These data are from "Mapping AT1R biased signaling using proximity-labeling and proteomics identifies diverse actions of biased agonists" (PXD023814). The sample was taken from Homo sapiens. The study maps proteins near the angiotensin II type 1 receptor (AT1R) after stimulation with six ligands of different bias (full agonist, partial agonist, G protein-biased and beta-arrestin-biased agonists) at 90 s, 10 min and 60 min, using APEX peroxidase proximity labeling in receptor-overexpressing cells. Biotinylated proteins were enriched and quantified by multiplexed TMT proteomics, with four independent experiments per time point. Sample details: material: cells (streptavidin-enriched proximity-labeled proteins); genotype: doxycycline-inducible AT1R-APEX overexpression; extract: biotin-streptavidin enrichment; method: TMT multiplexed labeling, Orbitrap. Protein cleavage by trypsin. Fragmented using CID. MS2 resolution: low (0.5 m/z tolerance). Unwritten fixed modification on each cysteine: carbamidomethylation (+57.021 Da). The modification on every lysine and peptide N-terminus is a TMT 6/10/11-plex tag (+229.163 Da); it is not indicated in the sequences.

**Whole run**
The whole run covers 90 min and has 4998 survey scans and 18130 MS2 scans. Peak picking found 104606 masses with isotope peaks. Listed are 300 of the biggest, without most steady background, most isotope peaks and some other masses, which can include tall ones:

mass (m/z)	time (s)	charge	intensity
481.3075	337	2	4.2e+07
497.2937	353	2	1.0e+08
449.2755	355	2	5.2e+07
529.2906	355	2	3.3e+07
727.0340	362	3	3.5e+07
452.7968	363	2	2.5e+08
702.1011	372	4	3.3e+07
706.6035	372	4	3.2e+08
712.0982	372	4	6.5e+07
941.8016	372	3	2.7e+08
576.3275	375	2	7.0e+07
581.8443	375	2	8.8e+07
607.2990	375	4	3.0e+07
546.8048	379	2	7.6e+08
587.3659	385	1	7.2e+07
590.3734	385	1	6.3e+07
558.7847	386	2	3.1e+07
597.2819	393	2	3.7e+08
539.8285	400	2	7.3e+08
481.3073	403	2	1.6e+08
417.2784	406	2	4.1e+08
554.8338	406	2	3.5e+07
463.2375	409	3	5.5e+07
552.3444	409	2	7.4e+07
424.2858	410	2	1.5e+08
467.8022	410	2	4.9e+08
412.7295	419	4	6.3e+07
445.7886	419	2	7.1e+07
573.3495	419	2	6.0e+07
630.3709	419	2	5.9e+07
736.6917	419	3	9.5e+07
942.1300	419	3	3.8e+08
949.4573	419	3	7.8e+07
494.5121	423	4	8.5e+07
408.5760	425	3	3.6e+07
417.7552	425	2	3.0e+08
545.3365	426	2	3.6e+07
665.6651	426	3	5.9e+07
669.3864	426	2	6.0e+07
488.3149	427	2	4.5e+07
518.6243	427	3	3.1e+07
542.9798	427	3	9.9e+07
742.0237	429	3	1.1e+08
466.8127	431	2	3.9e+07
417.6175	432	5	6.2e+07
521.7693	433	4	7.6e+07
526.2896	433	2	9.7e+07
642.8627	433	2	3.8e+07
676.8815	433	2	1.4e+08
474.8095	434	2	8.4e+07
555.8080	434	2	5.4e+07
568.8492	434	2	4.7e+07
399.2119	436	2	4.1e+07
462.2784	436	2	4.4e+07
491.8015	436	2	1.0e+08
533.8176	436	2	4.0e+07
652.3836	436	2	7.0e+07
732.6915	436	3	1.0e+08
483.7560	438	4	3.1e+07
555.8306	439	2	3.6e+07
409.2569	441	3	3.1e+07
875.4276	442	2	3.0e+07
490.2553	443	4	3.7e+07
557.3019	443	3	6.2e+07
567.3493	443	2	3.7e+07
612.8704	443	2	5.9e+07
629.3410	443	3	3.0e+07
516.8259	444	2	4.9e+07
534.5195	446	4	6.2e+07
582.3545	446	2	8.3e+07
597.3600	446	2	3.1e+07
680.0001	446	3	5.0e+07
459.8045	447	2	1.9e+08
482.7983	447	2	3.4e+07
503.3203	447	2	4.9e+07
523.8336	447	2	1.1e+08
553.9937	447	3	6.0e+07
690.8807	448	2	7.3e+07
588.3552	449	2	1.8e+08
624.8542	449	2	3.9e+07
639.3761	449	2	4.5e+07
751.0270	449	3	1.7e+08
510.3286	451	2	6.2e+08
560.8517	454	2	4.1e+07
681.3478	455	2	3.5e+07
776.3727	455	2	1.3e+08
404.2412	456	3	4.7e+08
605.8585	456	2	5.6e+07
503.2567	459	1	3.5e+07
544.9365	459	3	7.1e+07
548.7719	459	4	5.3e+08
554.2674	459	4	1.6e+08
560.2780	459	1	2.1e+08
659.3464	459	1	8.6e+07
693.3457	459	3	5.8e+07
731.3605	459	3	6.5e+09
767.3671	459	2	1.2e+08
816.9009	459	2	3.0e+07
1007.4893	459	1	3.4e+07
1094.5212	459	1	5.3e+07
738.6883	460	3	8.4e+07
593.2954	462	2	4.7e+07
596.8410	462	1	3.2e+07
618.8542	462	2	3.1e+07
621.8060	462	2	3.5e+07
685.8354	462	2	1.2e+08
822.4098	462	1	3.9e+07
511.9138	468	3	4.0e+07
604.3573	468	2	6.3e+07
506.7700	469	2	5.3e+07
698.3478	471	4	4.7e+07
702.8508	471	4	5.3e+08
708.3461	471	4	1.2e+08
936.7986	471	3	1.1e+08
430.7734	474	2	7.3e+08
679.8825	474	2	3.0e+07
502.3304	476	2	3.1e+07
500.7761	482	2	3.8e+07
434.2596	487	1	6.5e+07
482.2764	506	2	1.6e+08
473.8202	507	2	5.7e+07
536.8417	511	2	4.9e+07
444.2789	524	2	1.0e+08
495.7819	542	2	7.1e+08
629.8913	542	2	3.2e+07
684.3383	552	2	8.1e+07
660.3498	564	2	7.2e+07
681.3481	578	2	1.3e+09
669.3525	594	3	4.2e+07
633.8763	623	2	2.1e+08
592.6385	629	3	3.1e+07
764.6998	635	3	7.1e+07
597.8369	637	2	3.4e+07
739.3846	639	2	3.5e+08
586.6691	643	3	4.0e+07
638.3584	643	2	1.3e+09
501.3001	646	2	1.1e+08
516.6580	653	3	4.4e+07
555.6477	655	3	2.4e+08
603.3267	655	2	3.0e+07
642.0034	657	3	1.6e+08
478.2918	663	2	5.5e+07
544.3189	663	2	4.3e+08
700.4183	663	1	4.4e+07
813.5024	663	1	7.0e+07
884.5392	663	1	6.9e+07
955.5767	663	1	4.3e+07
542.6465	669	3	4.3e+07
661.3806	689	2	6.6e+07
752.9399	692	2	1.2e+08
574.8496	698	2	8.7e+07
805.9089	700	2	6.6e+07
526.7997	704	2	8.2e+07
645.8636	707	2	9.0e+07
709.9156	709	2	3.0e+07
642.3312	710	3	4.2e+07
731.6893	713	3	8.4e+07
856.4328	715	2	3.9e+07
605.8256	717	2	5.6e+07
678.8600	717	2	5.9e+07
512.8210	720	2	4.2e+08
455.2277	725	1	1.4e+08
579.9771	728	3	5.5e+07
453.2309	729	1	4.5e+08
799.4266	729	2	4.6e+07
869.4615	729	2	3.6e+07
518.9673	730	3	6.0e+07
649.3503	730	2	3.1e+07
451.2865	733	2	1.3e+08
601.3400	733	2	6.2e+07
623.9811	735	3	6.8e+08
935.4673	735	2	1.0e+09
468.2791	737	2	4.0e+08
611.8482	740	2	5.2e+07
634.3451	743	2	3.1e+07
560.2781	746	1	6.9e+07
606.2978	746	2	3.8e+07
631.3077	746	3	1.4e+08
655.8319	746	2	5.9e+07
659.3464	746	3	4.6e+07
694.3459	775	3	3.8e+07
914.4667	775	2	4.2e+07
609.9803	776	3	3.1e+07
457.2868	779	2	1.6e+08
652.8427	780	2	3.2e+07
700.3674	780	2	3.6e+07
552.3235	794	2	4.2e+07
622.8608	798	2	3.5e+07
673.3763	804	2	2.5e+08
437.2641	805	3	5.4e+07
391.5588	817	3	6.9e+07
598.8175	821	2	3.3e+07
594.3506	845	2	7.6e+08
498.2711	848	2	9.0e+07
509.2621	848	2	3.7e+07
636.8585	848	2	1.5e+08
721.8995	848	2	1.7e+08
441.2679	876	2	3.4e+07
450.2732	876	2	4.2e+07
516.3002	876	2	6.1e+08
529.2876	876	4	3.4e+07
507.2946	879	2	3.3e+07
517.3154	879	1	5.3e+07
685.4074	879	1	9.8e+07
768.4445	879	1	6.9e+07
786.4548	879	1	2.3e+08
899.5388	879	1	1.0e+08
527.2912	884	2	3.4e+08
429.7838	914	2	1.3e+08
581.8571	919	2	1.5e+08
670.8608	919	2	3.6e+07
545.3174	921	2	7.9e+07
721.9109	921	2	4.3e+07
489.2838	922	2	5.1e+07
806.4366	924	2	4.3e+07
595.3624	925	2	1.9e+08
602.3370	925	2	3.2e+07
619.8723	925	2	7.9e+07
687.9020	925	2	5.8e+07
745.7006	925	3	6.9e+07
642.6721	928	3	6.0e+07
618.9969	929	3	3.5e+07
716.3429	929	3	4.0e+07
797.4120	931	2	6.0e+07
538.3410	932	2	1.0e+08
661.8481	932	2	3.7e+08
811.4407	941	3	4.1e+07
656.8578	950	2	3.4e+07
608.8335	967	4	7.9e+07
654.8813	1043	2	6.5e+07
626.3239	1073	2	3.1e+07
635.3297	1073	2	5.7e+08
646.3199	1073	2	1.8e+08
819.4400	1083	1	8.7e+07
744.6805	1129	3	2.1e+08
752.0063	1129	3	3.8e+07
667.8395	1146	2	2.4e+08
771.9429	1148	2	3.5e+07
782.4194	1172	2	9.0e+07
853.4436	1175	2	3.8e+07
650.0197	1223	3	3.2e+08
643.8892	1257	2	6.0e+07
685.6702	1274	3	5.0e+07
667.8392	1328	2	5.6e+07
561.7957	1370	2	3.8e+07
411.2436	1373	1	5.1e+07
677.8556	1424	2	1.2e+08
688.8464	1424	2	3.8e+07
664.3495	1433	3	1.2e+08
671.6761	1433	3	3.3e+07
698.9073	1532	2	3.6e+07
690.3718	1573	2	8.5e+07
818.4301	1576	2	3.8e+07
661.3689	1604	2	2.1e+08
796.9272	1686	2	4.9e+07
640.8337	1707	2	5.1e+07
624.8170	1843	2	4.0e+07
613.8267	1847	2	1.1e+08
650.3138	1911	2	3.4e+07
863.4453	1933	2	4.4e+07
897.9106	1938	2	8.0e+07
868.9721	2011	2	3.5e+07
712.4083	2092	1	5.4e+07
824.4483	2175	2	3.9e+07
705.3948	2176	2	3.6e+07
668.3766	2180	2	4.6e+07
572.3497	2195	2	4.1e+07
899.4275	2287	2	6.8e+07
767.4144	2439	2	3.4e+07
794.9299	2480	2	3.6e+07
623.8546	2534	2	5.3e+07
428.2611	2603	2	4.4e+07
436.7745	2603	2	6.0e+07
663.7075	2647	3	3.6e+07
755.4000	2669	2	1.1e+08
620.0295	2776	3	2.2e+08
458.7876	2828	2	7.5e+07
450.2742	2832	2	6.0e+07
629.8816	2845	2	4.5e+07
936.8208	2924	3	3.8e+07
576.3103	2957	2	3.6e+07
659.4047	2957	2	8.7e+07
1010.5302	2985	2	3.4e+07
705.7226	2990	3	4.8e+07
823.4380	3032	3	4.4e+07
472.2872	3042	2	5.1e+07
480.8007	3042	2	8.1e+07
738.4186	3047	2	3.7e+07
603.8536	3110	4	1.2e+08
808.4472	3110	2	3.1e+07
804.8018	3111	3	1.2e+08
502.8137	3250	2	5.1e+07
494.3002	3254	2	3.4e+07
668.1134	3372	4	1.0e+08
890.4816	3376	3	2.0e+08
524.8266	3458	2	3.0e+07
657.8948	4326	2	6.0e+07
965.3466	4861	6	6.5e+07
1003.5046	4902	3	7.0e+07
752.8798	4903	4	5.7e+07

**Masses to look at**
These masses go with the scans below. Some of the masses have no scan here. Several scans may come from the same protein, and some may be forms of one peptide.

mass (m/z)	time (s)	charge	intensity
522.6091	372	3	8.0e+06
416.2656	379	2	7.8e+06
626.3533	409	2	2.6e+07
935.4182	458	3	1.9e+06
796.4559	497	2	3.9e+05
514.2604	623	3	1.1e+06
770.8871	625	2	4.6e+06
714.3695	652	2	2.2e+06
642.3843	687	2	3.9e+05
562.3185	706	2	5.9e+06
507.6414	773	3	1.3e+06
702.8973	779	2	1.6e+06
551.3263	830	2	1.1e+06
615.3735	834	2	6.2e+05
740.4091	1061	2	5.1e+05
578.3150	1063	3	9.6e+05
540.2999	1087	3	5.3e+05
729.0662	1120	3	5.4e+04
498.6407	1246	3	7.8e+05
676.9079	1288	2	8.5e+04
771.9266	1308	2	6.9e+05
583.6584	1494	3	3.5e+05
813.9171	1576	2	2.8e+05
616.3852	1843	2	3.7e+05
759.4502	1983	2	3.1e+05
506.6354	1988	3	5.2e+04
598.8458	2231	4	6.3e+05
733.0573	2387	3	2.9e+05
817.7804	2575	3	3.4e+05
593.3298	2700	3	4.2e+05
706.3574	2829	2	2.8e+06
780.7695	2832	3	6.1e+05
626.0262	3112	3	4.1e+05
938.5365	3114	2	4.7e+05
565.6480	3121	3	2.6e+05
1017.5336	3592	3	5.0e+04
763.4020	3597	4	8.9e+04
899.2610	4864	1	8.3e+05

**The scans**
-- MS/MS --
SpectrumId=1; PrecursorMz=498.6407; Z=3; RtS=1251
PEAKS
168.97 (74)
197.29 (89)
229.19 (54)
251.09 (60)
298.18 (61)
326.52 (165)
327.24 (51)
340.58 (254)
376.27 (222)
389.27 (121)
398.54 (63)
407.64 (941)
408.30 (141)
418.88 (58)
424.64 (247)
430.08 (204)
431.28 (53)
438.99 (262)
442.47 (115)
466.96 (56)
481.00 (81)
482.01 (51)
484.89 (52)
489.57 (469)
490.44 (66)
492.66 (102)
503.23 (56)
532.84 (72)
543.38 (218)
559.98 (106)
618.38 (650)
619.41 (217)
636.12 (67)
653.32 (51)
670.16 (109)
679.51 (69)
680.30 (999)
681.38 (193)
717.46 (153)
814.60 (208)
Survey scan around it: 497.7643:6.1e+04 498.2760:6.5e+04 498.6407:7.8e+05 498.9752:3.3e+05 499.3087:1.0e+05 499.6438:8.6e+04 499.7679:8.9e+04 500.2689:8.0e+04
Match: AELHPVELK
Confidence: 99%
From: Protein PRRC2A (PRRC2A, P48634)
Ion assignments:
y1: 376.27
y2: 489.57
y3: 618.38
y4: 717.46
y5: 814.60
y5++: 407.64
y7++: 532.84
b3: 543.38
b4: 680.30
b4++: 340.58
b5++: 389.27
b6++: 438.99
b7++: 503.23
b8++: 559.98
b2 or b6-H2O++: 430.08
prec-H2O+++: 492.66
y2 isotope: 490.44
y3 isotope: 619.41
b4 isotope: 681.38

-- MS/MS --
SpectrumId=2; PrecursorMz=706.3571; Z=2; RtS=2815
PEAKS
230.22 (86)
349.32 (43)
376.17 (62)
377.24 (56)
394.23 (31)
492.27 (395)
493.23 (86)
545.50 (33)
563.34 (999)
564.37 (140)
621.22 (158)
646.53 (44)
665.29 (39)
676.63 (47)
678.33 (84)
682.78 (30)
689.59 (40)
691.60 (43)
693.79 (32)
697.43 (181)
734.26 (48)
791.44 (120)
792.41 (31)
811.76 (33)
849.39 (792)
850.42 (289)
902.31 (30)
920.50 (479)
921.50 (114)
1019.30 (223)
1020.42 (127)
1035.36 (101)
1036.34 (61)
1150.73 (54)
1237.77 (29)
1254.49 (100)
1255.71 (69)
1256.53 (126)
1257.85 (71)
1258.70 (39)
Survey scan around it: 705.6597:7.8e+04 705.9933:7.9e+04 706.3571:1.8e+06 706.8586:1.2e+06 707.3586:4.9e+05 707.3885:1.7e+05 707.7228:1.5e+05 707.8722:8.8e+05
Match: FDELDAVMSR
Confidence: 99%
From: MARVEL domain-containing protein 2 (MARVELD2, Q8N4S9)
Ion assignments:
y5: 563.34
y6: 678.33
y7: 791.44
y8: 920.50
y9: 1035.36
b1: 377.24
b3: 621.22
b4: 734.26
b5: 849.39
b8: 1150.73
b9: 1237.77
y3-NH3: 376.17
a1: 349.32
y4 or b2: 492.27
prec-H2O++: 697.43
y5 isotope: 564.37
y7 isotope: 792.41
b5 isotope: 850.42
y8 isotope: 921.50
y9 isotope: 1036.34

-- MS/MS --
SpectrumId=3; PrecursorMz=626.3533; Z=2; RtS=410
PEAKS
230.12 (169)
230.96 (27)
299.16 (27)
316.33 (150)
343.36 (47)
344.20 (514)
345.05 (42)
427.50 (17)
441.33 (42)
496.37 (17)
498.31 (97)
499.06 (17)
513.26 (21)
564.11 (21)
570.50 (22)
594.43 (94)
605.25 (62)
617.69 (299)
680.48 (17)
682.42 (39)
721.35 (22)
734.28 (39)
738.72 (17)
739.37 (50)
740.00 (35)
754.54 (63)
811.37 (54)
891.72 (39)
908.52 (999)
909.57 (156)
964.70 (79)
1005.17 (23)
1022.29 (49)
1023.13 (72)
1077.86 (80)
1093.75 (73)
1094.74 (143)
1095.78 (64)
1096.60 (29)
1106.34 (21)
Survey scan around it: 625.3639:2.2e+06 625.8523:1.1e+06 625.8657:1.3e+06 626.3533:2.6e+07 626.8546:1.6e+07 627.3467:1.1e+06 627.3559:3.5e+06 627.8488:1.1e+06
Match: NPGPSGPQLR
Confidence: 99%
From: Syntaxin-12 (STX12, Q86Y82)
Ion assignments:
y4: 513.26
y5: 570.50
y7: 754.54
y8: 811.37
y9: 908.52
b1: 344.20
b2: 441.33
b3: 498.31
b5: 682.42
b6: 739.37
b8: 964.70
b9: 1077.86
y4-NH3: 496.37
b6-H2O: 721.35
a1: 316.33
prec-H2O++: 617.69
y9 isotope: 909.57

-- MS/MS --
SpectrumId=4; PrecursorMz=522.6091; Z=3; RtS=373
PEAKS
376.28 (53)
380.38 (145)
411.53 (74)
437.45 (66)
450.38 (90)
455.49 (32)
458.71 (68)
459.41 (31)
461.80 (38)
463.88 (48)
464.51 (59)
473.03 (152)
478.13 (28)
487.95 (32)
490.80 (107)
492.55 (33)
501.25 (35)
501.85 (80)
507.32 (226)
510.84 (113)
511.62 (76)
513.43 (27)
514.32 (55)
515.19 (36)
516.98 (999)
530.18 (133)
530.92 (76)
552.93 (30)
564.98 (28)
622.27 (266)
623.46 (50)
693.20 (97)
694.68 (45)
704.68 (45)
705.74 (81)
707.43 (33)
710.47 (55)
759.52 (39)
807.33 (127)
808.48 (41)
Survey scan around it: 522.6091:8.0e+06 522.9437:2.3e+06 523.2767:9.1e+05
Match: ATQYNHDMK
Confidence: 99%
From: Afadin- and alpha-actinin-binding protein (SSX2IP, Q9Y2D8)
Ion assignments:
y1: 376.28
y2: 507.32
y3: 622.27
y4++: 380.38
b4: 693.20
b5: 807.33
b6++: 473.03
b3 or b7++: 530.18
prec-H2O+++: 516.98
y3 isotope: 623.46
b5 isotope: 808.48

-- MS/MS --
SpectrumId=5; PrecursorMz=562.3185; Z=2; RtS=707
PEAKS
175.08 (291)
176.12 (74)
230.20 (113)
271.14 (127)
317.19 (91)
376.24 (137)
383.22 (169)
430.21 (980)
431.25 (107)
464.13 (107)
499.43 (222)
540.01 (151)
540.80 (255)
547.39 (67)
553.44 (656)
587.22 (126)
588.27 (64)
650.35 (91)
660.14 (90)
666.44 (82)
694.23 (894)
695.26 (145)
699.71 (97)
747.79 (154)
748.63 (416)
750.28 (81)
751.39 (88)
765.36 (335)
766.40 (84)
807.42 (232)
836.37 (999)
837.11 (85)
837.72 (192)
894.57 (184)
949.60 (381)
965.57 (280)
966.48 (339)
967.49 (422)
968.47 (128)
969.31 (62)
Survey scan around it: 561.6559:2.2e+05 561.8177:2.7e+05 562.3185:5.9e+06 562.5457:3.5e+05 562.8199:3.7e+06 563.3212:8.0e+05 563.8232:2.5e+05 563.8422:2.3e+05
Match: SFTEAAIR
Confidence: 99%
From: Afadin- and alpha-actinin-binding protein (SSX2IP, Q9Y2D8)
Ion assignments:
y1: 175.08
y4: 430.21
y7: 807.42
b1: 317.19
b2: 464.13
b4: 694.23
b5: 765.36
b6: 836.37
b7: 949.60
b3-H2O: 547.39
y2-NH3 or y5-H2O++: 271.14
prec-H2O++: 553.44
y4 isotope: 431.25
b4 isotope: 695.26
b5 isotope: 766.40

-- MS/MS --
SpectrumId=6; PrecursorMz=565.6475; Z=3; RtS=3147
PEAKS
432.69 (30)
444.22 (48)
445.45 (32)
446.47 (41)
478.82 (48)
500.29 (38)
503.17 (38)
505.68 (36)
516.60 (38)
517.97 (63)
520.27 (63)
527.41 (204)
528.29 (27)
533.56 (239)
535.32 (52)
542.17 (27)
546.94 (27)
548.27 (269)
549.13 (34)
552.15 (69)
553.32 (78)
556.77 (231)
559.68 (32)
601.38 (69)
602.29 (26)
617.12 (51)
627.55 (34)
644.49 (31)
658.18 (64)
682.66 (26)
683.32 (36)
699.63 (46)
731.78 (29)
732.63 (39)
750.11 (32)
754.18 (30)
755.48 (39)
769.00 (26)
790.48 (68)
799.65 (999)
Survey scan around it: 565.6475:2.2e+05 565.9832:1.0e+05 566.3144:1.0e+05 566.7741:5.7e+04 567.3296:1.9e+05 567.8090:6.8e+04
Match: not identified

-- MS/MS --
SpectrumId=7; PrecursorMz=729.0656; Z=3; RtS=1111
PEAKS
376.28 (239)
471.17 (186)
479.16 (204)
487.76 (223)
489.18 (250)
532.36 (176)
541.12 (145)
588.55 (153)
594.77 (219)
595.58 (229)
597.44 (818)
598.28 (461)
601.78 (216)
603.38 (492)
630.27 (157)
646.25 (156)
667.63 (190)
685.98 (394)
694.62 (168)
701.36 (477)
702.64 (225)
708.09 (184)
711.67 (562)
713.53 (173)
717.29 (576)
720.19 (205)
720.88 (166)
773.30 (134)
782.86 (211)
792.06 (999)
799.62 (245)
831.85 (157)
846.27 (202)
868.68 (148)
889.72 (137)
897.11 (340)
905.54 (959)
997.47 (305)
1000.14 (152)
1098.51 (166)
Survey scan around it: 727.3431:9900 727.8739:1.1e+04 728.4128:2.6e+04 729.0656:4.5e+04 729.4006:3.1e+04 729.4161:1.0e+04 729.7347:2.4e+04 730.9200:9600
Match: PSSSPNPTTIQNENLK
Confidence: 99%
From: Kinase D-interacting substrate of 220 kDa (KIDINS220, Q9ULH0)
Ion assignments:
y1: 376.28
y2: 489.18
y3: 603.38
y5: 846.27
y6++: 487.76
y8++: 594.77
y12++: 799.62
b8: 997.47
b9: 1098.51
b13++: 792.06
b15++: 905.54
b10-H2O++: 597.44
b13-H2O++: 782.86

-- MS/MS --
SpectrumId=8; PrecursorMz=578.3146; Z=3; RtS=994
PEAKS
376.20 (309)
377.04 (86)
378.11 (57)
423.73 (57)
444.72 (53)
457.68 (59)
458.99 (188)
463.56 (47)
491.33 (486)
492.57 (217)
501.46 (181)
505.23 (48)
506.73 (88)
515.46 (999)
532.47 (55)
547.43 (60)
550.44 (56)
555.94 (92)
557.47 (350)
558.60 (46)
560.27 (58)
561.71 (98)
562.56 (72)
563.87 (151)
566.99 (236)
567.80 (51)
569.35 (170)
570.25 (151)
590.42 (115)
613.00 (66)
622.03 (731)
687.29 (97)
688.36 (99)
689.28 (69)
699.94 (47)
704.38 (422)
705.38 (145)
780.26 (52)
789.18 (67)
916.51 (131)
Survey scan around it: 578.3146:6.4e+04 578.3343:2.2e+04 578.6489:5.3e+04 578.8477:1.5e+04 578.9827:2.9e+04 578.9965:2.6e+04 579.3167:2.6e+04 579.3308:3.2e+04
Match: M[Oxidation]DPVNNINVDK
Confidence: 99%
From: Lipopolysaccharide-responsive and beige-like anchor protein (LRBA, P50851)
Ion assignments:
y1: 376.20
y2: 491.33
y3: 590.42
y4: 704.38
b4: 688.36
b6: 916.51
b6++: 458.99
b7++: 515.46
b9++: 622.03
y1 isotope: 377.04
y4 isotope: 705.38

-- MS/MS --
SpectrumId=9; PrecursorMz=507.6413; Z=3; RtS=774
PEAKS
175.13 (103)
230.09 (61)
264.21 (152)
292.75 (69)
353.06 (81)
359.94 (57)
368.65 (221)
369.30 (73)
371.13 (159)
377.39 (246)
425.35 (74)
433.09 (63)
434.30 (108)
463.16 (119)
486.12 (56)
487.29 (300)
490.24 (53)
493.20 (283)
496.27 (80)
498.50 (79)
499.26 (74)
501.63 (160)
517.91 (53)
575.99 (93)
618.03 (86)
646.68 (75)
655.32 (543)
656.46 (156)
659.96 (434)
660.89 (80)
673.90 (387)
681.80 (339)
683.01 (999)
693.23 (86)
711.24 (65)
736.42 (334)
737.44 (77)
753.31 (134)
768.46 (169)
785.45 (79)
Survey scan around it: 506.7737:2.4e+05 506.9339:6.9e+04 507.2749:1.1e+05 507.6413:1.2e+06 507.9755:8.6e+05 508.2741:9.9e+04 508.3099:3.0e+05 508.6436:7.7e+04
Match: GTVPALPERPVR
Confidence: 99%
From: Calmodulin-regulated spectrin-associated protein 3 (CAMSAP3, Q9P1Y5)
Ion assignments:
y1: 175.13
y3: 371.13
y4++: 264.21
y6: 753.31
y6++: 377.39
y9++: 517.91
y11++: 618.03
b3: 487.29
b5: 655.32
b6: 768.46
b9++: 575.99
b11++: 673.90
y3-H2O: 353.06
prec-H2O+++: 501.63

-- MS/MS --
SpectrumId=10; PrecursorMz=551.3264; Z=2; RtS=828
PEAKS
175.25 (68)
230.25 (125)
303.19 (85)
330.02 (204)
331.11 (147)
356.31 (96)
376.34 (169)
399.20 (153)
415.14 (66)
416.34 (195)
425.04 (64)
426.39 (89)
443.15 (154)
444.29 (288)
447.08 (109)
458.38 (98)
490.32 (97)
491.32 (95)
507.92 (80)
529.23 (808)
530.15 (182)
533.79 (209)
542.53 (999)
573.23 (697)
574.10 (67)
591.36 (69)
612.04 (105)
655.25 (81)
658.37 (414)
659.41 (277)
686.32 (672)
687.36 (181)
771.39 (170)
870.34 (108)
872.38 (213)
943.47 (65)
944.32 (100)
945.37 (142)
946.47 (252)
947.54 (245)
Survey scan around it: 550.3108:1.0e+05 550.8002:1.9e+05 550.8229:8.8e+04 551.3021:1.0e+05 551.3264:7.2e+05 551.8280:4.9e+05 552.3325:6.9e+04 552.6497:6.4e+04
Match: TIELPSGR
Confidence: 99%
From: Zinc finger protein 185 (ZNF185, O15231)
Ion assignments:
y1: 175.25
y5: 529.23
y6: 658.37
y7: 771.39
b1: 331.11
b2: 444.29
b3: 573.23
b4: 686.32
b6: 870.34
a1: 303.19
a2 or y4: 416.34
prec-H2O++: 542.53
y5 isotope: 530.15
b3 isotope: 574.10
b4 isotope: 687.36

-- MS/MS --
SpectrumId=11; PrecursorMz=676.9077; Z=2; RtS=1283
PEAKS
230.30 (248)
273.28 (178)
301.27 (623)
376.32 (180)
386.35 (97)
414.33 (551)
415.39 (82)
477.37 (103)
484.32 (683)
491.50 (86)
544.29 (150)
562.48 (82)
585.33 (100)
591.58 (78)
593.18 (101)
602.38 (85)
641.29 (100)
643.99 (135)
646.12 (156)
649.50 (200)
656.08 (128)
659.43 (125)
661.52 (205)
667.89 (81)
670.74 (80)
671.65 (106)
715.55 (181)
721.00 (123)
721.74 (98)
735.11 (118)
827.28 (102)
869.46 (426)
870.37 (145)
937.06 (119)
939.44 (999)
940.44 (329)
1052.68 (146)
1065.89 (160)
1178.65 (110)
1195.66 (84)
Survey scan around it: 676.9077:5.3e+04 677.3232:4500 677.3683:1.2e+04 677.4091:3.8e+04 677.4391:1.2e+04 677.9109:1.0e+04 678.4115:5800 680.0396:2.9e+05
Match: ALPAASEPVIR
Confidence: 99%
From: Reticulon-4 (RTN4, Q9NQC3)
Ion assignments:
y4: 484.32
y9: 939.44
y10: 1052.68
b1: 301.27
b2: 414.33
b7: 869.46
b10: 1178.65
a1: 273.28
a2 or y7++: 386.35
prec-H2O++: 667.89
b2 isotope: 415.39
b7 isotope: 870.37
y9 isotope: 940.44

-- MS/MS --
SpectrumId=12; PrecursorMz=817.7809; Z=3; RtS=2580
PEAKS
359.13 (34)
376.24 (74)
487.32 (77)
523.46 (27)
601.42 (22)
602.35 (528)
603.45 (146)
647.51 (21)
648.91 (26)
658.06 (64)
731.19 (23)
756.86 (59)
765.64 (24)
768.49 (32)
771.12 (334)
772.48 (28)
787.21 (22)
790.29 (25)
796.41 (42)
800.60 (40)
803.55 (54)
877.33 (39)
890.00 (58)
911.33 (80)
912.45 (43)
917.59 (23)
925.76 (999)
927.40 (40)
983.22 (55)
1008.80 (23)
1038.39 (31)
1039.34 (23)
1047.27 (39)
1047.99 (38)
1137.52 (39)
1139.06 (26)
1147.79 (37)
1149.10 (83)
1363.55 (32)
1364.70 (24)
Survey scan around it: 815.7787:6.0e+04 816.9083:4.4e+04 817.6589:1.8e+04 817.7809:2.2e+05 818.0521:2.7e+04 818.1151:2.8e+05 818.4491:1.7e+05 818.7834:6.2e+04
Match: EQPFSQVLRPEPPDPEK
Confidence: 99%
From: Protein FAM53C (FAM53C, Q9NYF3)
Ion assignments:
y1: 376.24
y3: 602.35
y6: 911.33
y8: 1137.52
y9++: 647.51
y15++: 983.22
b9++: 658.06
b11++: 771.12
b14++: 925.76
y5-H2O: 796.41
y3 isotope: 603.45
y6 isotope: 912.45

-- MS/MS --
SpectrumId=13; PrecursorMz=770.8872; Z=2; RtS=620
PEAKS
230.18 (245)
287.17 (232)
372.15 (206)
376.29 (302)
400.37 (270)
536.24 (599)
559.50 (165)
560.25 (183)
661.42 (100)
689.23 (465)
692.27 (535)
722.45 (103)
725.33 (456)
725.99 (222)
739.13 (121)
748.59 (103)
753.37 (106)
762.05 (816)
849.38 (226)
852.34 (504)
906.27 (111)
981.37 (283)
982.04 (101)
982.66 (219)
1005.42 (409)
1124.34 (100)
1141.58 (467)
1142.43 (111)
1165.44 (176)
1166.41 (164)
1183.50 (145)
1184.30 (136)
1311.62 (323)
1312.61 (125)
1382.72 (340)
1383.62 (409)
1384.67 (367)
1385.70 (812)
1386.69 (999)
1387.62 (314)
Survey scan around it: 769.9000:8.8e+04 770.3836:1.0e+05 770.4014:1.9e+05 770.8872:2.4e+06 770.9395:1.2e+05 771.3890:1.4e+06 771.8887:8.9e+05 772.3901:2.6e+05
Match: GICECGVCK
Confidence: 99%
From: Integrin beta-1 (ITGB1, P05556)
Ion assignments:
y1: 376.29
y2: 536.24
y4: 692.27
y5: 852.34
y6: 981.37
y7: 1141.58
b1: 287.17
b2: 400.37
b3: 560.25
b4: 689.23
b5: 849.38
b6: 906.27
b7: 1005.42
b8: 1165.44
y7-NH3: 1124.34
a2: 372.15
prec-H2O++: 762.05
y7 isotope: 1142.43
b8 isotope: 1166.41

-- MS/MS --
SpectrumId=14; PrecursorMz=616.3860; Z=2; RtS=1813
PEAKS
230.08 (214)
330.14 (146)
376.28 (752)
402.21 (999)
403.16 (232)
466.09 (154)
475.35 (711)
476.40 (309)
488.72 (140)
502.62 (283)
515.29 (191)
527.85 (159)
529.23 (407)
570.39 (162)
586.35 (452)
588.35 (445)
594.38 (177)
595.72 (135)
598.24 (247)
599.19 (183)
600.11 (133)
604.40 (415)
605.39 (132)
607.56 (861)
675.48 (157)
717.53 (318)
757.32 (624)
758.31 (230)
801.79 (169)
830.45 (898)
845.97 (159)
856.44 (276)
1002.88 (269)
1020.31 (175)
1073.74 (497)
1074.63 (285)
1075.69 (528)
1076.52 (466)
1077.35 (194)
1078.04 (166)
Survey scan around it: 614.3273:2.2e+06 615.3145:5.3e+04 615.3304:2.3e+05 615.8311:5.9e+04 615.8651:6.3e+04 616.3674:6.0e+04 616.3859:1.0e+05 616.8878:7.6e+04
Match: GDLLEVK
Confidence: 99%
From: N-alpha-acetyltransferase 25, NatB auxiliary subunit (NAA25, Q14CX7)
Ion assignments:
y1: 376.28
y2: 475.35
y3: 604.40
y4: 717.53
y5: 830.45
b2: 402.21
b3: 515.29
b5: 757.32
b6: 856.44
y3-H2O: 586.35
prec-H2O++: 607.56
b2 isotope: 403.16
y2 isotope: 476.40
y3 isotope: 605.39
b5 isotope: 758.31

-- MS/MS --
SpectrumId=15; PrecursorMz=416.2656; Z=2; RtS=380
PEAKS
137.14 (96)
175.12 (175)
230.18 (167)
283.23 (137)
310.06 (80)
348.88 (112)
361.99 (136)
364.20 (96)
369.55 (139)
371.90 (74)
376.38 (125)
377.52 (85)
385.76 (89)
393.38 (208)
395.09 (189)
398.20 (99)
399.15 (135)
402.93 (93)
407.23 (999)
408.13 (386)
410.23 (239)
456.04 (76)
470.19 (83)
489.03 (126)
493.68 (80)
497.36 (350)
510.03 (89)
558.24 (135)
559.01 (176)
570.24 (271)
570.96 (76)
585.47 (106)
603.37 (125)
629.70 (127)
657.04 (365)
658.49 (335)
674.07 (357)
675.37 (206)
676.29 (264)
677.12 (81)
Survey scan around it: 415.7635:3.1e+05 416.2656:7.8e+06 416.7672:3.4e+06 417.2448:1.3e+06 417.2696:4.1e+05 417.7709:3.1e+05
Match: no confident match

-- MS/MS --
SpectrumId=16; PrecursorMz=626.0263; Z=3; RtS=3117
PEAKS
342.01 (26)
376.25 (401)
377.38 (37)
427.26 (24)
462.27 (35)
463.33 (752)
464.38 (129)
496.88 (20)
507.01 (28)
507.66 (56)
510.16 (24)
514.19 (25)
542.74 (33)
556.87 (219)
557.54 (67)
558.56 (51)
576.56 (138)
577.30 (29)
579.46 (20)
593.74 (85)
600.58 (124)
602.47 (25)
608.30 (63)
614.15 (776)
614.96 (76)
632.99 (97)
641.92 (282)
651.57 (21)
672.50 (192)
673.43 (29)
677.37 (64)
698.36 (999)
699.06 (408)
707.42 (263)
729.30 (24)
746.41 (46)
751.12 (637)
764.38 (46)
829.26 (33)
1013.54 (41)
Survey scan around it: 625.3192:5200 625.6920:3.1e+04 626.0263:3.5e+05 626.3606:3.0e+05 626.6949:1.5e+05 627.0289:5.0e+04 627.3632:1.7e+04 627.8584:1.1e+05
Match: DTLLPDEVSTLSK
Confidence: 99%
From: Reticulon-4 (RTN4, Q9NQC3)
Ion assignments:
y1: 376.25
y2: 463.33
y3: 576.56
y4: 677.37
y5: 764.38
b4: 672.50
b7: 1013.54
b8++: 556.87
b9++: 600.58
b12++: 751.12
y5-H2O: 746.41
y9-H2O++: 593.74
b10-H2O++: 641.92
b11-H2O++: 698.36
y1 isotope: 377.38
y2 isotope: 464.38
b4 isotope: 673.43

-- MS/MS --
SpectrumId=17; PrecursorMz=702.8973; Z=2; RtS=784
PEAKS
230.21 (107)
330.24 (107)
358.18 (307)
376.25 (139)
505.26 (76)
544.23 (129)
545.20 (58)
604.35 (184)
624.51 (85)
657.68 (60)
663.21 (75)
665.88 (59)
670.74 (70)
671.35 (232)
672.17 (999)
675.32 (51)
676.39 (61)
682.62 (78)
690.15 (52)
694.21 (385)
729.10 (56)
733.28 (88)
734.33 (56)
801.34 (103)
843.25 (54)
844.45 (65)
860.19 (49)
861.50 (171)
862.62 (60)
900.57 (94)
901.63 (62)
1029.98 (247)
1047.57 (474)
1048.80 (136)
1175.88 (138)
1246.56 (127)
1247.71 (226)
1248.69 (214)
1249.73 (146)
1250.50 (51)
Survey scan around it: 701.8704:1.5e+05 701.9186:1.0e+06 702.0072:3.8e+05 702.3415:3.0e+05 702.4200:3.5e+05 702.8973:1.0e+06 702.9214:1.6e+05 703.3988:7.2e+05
Match: QWQEVEK
Confidence: 99%
From: Calmodulin-regulated spectrin-associated protein 3 (CAMSAP3, Q9P1Y5)
Ion assignments:
y1: 376.25
y2: 505.26
y3: 604.35
y4: 733.28
y5: 861.50
y6: 1047.57
b1: 358.18
b2: 544.23
b3: 672.17
b4: 801.34
b5: 900.57
y5-NH3: 844.45
a1: 330.24
prec-H2O++: 694.21
b2 isotope: 545.20
y5 isotope: 862.62
b5 isotope: 901.63

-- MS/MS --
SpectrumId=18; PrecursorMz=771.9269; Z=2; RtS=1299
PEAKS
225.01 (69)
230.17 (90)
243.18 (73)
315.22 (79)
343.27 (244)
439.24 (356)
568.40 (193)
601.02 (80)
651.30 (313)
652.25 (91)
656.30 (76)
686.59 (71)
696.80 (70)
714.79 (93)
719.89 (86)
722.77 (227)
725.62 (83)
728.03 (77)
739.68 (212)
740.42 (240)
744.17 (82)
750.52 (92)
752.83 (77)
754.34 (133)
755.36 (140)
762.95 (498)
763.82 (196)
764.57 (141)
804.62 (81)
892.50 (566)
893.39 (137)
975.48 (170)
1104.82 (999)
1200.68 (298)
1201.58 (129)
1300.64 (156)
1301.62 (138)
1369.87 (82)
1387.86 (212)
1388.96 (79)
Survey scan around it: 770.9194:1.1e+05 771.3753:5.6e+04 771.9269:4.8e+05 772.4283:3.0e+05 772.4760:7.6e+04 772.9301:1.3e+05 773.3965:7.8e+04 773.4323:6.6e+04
Match: LPQPVQPDPVSH
Confidence: 99%
From: Integrin beta-1 (ITGB1, P05556)
Ion assignments:
y2: 243.18
y4: 439.24
y6: 651.30
y9: 975.48
y11: 1200.68
y11++: 601.02
b1: 343.27
b3: 568.40
b6: 892.50
b8: 1104.82
b10: 1300.64
b11: 1387.86
y2-H2O: 225.01
b11-H2O: 1369.87
a1: 315.22
prec-H2O++: 762.95
y6 isotope: 652.25
b6 isotope: 893.39
b10 isotope: 1301.62
b11 isotope: 1388.96

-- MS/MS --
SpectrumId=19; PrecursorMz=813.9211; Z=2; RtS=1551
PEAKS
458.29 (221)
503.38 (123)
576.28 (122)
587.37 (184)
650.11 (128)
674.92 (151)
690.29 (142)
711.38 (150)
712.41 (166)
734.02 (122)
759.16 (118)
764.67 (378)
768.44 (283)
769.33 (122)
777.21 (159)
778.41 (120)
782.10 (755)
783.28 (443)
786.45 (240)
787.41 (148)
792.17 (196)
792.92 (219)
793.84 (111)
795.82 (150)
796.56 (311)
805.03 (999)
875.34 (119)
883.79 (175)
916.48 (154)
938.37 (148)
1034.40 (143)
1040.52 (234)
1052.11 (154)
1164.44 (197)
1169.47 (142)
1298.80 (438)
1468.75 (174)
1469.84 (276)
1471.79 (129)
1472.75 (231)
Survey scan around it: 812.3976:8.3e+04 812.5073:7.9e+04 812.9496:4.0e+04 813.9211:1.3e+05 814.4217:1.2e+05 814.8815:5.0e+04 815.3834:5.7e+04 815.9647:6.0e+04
Match: VEESYTILCQR
Confidence: 99%
From: Rho guanine nucleotide exchange factor 12 (ARHGEF12, Q9NZN5)
Ion assignments:
y4: 576.28
y8: 1040.52
y9: 1169.47
y10: 1298.80
y10++: 650.11
b2: 458.29
b3: 587.37
b6: 938.37
prec-H2O++: 805.03

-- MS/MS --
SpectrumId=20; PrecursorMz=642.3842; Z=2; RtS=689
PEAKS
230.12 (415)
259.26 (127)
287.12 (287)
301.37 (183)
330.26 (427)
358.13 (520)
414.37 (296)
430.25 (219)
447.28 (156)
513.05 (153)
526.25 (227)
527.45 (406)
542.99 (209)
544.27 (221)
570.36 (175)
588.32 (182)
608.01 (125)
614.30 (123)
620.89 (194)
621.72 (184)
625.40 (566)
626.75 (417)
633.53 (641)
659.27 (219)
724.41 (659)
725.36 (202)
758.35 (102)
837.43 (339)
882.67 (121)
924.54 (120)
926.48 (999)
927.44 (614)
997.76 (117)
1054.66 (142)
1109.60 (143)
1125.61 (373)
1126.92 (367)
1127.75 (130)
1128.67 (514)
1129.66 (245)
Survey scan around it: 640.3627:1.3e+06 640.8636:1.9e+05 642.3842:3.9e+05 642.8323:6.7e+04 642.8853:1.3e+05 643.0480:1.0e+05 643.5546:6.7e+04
Match: GAPAVVISQGR
Confidence: 99%
From: Dihydropyrimidinase-related protein 4 (DPYSL4, O14531)
Ion assignments:
y4: 447.28
y6: 659.27
y7: 758.35
y9: 926.48
b1: 287.12
b2: 358.13
b4: 526.25
b5: 625.40
b6: 724.41
b7: 837.43
b8: 924.54
b10: 1109.60
a1: 259.26
a2 or y6++: 330.26
prec-H2O++: 633.53
b6 isotope: 725.36
y9 isotope: 927.44

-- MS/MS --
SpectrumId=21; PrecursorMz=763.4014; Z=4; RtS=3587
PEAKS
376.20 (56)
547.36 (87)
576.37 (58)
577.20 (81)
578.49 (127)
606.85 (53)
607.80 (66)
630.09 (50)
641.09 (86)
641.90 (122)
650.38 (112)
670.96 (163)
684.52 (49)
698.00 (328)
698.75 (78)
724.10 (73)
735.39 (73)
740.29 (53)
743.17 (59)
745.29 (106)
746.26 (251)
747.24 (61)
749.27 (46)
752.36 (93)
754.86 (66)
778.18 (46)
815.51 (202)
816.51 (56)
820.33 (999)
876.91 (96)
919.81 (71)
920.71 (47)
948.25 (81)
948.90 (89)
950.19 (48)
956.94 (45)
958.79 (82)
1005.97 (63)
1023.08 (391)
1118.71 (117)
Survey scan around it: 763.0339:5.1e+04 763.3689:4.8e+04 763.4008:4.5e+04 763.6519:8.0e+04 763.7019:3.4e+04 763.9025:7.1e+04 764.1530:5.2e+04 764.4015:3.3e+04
Match: SEIANAPDGAGSLPCTELPHDLSLK
Confidence: 90%
From: Reticulon-4 (RTN4, Q9NQC3)
Ion assignments:
y1: 376.20
y9++: 641.09
y12++: 820.33
y12+++: 547.36
y15++: 948.90
y19++: 1118.71
b6: 815.51
b10++: 578.49
b12++: 650.38
b13-H2O++: 698.00
y19+++ or b14-H2O++: 746.26
y13++ or b16-H2O++: 876.91
b6 isotope: 816.51

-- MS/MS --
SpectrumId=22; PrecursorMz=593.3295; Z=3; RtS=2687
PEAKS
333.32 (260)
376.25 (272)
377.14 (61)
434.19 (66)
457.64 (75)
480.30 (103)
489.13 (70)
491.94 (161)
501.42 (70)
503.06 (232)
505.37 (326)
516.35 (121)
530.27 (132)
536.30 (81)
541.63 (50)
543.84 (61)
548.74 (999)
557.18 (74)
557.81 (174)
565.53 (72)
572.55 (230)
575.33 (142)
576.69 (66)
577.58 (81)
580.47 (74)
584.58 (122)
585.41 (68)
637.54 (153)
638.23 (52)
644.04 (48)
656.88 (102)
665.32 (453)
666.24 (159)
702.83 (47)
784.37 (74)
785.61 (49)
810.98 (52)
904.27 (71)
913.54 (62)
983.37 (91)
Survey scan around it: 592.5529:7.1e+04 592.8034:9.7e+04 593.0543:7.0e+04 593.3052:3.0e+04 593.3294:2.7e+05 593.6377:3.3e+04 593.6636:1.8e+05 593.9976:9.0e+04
Match: QEALIESLCEK
Confidence: 99%
From: Eukaryotic translation initiation factor 3 subunit M (EIF3M, Q7L2H7)
Ion assignments:
y1: 376.25
y2: 505.37
y3: 665.32
y3++: 333.32
b5: 784.37
b6: 913.54
b8++: 557.81
b7-H2O++: 491.94
b8-H2O++: 548.74
a3: 530.27
b9++ or y9-H2O++: 637.54
y1 isotope: 377.14
y3 isotope: 666.24

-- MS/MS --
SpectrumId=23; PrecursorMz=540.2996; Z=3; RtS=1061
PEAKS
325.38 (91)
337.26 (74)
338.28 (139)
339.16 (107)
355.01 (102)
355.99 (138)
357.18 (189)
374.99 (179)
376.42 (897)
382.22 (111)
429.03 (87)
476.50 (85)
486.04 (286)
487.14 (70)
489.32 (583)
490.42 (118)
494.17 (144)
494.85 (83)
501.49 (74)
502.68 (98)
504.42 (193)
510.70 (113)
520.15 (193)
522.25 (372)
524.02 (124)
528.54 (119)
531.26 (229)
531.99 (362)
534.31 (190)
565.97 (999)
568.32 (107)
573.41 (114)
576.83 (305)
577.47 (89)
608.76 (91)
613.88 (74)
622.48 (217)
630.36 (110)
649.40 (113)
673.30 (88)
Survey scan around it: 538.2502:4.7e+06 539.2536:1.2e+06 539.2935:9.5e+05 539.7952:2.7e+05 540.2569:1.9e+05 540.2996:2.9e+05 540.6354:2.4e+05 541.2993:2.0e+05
Match: TLEGPENCLK
Confidence: 99%
From: Lipopolysaccharide-responsive and beige-like anchor protein (LRBA, P50851)
Ion assignments:
y1: 376.42
y2: 489.32
y3: 649.40
y7++: 524.02
b3: 573.41
b4: 630.36
b6++: 429.03
b8++: 565.97
b9++: 622.48
y2 isotope: 490.42

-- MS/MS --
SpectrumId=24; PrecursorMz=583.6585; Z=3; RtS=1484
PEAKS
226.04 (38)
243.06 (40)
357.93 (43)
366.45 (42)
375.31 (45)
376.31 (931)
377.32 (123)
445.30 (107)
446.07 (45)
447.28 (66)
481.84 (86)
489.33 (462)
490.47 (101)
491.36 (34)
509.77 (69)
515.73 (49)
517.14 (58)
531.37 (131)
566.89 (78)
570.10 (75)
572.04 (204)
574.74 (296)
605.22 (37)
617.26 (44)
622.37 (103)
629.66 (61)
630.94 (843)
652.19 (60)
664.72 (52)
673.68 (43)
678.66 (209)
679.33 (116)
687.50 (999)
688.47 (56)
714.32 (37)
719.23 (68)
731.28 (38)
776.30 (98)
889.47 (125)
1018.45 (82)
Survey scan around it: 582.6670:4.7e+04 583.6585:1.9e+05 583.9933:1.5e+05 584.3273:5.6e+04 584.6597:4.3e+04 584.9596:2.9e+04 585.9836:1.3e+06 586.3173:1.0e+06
Match: SECIGLENQIK
Confidence: 99%
From: HAUS augmin-like complex subunit 6 (HAUS6, Q7Z4H7)
Ion assignments:
y1: 376.31
y2: 489.33
y3: 617.26
y4: 731.28
y4++: 366.45
y7++: 515.73
b4: 719.23
b5: 776.30
b6: 889.47
b6++: 445.30
b7: 1018.45
b7++: 509.77
b8++: 566.89
b9++: 630.94
b10++: 687.50
y4-NH3: 714.32
y1 isotope: 377.32
y2 isotope: 490.47

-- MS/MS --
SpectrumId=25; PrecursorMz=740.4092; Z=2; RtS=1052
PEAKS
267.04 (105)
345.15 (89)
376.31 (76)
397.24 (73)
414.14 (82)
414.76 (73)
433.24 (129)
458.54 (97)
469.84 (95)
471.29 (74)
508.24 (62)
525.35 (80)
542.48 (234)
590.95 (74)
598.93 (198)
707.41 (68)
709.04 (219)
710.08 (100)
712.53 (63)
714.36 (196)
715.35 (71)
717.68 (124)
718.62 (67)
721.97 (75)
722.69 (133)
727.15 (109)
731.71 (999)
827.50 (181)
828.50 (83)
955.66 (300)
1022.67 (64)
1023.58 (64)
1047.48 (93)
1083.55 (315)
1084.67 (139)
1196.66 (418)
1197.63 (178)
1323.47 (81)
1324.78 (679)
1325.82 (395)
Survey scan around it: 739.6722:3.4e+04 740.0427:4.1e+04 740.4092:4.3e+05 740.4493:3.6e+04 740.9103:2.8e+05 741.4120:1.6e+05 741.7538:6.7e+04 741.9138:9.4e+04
Match: LQENLQQLQH
Confidence: 99%
From: Syntaxin-12 (STX12, Q86Y82)
Ion assignments:
y3: 397.24
y4: 525.35
b2: 471.29
b4: 714.36
b5: 827.50
b6: 955.66
b7: 1083.55
b8: 1196.66
b9: 1324.78
y2-NH3: 267.04
y4-NH3: 508.24
prec-H2O++: 731.71
b4 isotope: 715.35
b5 isotope: 828.50
b7 isotope: 1084.67
b8 isotope: 1197.63
b9 isotope: 1325.82

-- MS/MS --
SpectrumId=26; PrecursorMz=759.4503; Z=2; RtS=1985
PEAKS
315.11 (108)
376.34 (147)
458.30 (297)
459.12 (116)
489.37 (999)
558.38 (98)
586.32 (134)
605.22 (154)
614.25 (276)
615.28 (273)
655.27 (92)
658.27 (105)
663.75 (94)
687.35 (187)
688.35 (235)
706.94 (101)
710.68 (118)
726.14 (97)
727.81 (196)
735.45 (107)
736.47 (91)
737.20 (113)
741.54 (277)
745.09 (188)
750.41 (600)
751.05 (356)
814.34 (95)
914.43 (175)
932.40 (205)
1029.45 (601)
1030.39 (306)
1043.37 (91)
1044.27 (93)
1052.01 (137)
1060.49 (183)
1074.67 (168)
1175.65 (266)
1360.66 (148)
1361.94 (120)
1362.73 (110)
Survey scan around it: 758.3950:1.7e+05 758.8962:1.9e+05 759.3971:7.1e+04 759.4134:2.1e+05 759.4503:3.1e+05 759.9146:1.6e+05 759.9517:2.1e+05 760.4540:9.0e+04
Match: LTNENLDLK
Confidence: 99%
From: Unconventional myosin-Vb (MYO5B, Q9ULV0)
Ion assignments:
y1: 376.34
y2: 489.37
y7: 1074.67
y8: 1175.65
b3: 558.38
b4: 687.35
b6: 914.43
b7: 1029.45
y3-H2O: 586.32
a1: 315.11
prec-H2O++: 750.41
b7 isotope: 1030.39

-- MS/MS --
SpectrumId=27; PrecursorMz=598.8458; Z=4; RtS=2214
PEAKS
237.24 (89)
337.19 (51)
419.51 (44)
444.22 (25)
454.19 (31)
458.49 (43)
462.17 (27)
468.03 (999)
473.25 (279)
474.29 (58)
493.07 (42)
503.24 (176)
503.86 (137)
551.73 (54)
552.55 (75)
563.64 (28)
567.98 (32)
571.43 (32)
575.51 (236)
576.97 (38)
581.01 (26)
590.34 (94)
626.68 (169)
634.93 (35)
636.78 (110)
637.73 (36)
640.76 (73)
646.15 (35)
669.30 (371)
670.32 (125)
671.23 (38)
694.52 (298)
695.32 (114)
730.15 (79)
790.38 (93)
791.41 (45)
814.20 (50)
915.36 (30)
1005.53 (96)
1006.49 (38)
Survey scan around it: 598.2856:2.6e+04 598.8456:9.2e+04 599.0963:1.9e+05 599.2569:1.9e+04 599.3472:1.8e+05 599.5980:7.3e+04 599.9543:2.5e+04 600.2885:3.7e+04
Match: AEPAAPPAAPSTPAPPPAVPK
Confidence: 99%
From: Protein PRRC2A (PRRC2A, P48634)
Ion assignments:
y2: 473.25
y2++: 237.24
y15++: 814.20
b5: 669.30
y7++ or b8++: 468.03
y8++ or b9++: 503.24
b12-H2O++ or y11-H2O++: 636.78
y12++ or b13++: 694.52
y8 or b9: 1005.53
y2 isotope: 474.29
b5 isotope: 670.32

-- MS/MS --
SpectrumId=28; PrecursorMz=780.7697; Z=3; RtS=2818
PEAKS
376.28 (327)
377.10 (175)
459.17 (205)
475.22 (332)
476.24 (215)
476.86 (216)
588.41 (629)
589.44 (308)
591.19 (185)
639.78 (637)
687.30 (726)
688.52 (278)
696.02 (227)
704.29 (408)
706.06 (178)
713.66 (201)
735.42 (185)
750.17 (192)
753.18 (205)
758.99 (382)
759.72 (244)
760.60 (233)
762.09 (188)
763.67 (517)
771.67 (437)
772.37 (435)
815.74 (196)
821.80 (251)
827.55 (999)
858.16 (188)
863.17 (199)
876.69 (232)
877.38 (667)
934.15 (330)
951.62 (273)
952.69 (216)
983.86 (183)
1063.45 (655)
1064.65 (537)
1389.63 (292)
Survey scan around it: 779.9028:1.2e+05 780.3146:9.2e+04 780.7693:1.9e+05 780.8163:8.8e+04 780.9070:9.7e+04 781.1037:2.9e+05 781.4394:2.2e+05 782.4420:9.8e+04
Match: QNFSDEIPVEHQVLVK
Confidence: 99%
From: Secretory carrier-associated membrane protein 4 (SCAMP4, Q969E2)
Ion assignments:
y1: 376.28
y2: 475.22
y3: 588.41
y4: 687.30
y5: 815.74
y6++: 476.86
y9++: 639.78
y10++: 696.02
b7: 1063.45
b11++: 763.67
b12++: 827.55
b13++: 877.38
y8++ or a3: 591.19
y3 isotope: 589.44
b7 isotope: 1064.65

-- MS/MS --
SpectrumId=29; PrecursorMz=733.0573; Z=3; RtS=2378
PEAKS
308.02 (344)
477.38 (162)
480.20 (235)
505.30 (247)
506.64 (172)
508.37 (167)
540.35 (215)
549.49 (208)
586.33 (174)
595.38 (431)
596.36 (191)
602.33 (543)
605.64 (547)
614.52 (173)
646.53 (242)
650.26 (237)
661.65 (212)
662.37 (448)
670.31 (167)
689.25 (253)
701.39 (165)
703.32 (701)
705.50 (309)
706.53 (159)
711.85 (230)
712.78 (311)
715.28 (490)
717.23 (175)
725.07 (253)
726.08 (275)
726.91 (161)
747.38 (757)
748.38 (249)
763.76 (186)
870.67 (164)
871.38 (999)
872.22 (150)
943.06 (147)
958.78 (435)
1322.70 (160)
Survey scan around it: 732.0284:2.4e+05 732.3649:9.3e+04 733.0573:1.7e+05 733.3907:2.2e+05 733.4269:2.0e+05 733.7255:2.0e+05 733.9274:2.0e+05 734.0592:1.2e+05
Match: LRDPAVQSLLQPGECER
Confidence: 90%
From: Ankyrin repeat domain-containing protein 50 (ANKRD50, Q9ULJ7)
Ion assignments:
y5: 650.26
y6: 747.38
b3: 614.52
b3++: 308.02
b7++: 505.30
b9++: 605.64
b10: 1322.70
b10++: 662.37
b11++: 726.08
b11-H2O++: 717.23
y6 isotope: 748.38

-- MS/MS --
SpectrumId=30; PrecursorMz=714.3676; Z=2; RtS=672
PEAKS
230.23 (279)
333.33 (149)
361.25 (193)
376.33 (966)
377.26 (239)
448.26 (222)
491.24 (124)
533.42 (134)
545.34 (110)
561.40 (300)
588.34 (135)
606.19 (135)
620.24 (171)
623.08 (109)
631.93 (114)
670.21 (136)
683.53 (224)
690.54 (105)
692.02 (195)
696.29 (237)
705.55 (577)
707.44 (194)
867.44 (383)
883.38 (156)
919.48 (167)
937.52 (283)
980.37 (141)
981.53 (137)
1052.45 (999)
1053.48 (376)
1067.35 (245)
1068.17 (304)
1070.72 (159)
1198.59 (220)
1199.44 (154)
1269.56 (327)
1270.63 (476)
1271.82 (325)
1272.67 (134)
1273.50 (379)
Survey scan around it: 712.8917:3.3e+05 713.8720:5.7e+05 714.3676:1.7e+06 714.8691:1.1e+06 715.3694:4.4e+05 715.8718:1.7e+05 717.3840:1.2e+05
Match: MSICSEDK
Confidence: 99%
From: Kinase D-interacting substrate of 220 kDa (KIDINS220, Q9ULH0)
Ion assignments:
y1: 376.33
y2: 491.24
y3: 620.24
y4: 707.44
y5: 867.44
y6: 980.37
b1: 361.25
b2: 448.26
b3: 561.40
b6: 937.52
b7: 1052.45
b6-H2O: 919.48
a1: 333.33
a3: 533.42
prec-H2O++: 705.55
y1 isotope: 377.26
b7 isotope: 1053.48

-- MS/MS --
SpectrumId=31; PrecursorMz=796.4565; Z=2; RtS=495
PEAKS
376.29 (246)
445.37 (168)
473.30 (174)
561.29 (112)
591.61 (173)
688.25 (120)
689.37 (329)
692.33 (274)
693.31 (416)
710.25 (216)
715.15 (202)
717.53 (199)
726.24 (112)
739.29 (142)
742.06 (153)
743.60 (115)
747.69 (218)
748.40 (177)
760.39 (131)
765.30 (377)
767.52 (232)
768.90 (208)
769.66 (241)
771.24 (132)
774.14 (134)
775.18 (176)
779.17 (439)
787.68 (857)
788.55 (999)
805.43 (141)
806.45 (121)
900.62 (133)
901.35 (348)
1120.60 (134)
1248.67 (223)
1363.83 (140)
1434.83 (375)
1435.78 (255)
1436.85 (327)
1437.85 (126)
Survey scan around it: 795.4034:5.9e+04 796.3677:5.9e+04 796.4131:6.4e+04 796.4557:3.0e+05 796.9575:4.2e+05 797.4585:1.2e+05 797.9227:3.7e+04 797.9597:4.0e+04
Match: DQSQVLTQSK
Confidence: 99%
From: AP-4 complex subunit epsilon-1 (AP4E1, Q9UPM8)
Ion assignments:
y1: 376.29
y3: 591.61
y4: 692.33
y5: 805.43
b2: 473.30
b4: 688.25
b6: 900.62
a2 or y2-H2O: 445.37
prec-H2O++: 787.68

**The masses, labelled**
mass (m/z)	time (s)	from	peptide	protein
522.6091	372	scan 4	ATQYNHDMK	SSX2IP
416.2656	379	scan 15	unknown	-
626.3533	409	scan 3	NPGPSGPQLR	STX12
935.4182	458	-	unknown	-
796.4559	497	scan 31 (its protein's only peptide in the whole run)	DQSQVLTQSK	AP4E1 (rests on one peptide)
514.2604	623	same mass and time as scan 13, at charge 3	GICECGVCK	ITGB1
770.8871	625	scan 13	GICECGVCK	ITGB1
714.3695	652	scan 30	MSICSEDK	KIDINS220
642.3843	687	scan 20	GAPAVVISQGR	DPYSL4
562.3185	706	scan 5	SFTEAAIR	SSX2IP
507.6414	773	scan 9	GTVPALPERPVR	CAMSAP3
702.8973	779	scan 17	QWQEVEK	CAMSAP3
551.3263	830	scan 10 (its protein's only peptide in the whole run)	TIELPSGR	ZNF185 (rests on one peptide)
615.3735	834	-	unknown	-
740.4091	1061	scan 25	LQENLQQLQH	STX12
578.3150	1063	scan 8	M[Oxidation]DPVNNINVDK	LRBA
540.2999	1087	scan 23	TLEGPENCLK	LRBA
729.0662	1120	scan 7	PSSSPNPTTIQNENLK	KIDINS220
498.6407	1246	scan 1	AELHPVELK	PRRC2A
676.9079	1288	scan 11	ALPAASEPVIR	RTN4
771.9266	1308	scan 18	LPQPVQPDPVSH	ITGB1
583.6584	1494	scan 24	SECIGLENQIK	HAUS6
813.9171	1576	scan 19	VEESYTILCQR	ARHGEF12
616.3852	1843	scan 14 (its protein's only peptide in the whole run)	GDLLEVK	NAA25 (rests on one peptide)
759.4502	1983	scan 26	LTNENLDLK	MYO5B
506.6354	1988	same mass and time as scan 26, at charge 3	LTNENLDLK	MYO5B
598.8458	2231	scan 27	AEPAAPPAAPSTPAPPPAVPK	PRRC2A
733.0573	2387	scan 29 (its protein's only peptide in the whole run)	LRDPAVQSLLQPGECER	ANKRD50 (rests on one peptide)
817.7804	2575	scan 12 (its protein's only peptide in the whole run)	EQPFSQVLRPEPPDPEK	FAM53C (rests on one peptide)
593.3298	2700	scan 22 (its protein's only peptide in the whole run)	QEALIESLCEK	EIF3M (rests on one peptide)
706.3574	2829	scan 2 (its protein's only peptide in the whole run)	FDELDAVMSR	MARVELD2 (rests on one peptide)
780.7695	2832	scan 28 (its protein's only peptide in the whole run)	QNFSDEIPVEHQVLVK	SCAMP4 (rests on one peptide)
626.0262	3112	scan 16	DTLLPDEVSTLSK	RTN4
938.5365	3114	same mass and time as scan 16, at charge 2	DTLLPDEVSTLSK	RTN4
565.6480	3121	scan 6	unknown	-
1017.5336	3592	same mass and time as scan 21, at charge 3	SEIANAPDGAGSLPCTELPHDLSLK	RTN4
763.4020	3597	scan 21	SEIANAPDGAGSLPCTELPHDLSLK	RTN4
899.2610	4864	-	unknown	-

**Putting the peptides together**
- Scans 1 and 27: 2 peptides of Protein PRRC2A (PRRC2A, P48634). These scans cover residues 506-526 and 2048-2056 of its 2157 residues.
- Scans 3 and 25: 2 peptides of Syntaxin-12 (STX12, Q86Y82). These scans cover residues 11-20 and 59-68 of its 276 residues.
- Scans 4 and 5: 2 peptides of Afadin- and alpha-actinin-binding protein (SSX2IP, Q9Y2D8). These scans cover residues 191-199 and 452-459 of its 614 residues.
- Scans 7 and 30: 2 peptides of Kinase D-interacting substrate of 220 kDa (KIDINS220, Q9ULH0). These scans cover residues 1643-1650 and 1715-1730 of its 1771 residues.
- Scans 8 and 23: 2 peptides of Lipopolysaccharide-responsive and beige-like anchor protein (LRBA, P50851). These scans cover residues 239-249 and 2733-2742 of its 2863 residues.
- Scans 9 and 17: 2 peptides of Calmodulin-regulated spectrin-associated protein 3 (CAMSAP3, Q9P1Y5). These scans cover residues 112-123 and 922-928 of its 1249 residues.
- Scans 11, 16 and 21: 3 peptides of Reticulon-4 (RTN4, Q9NQC3). These scans cover residues 191-201, 812-824 and 898-922 of its 1192 residues.
- Scans 13 and 18: 2 peptides of Integrin beta-1 (ITGB1, P05556). These scans cover residues 611-619 and 679-690 of its 798 residues.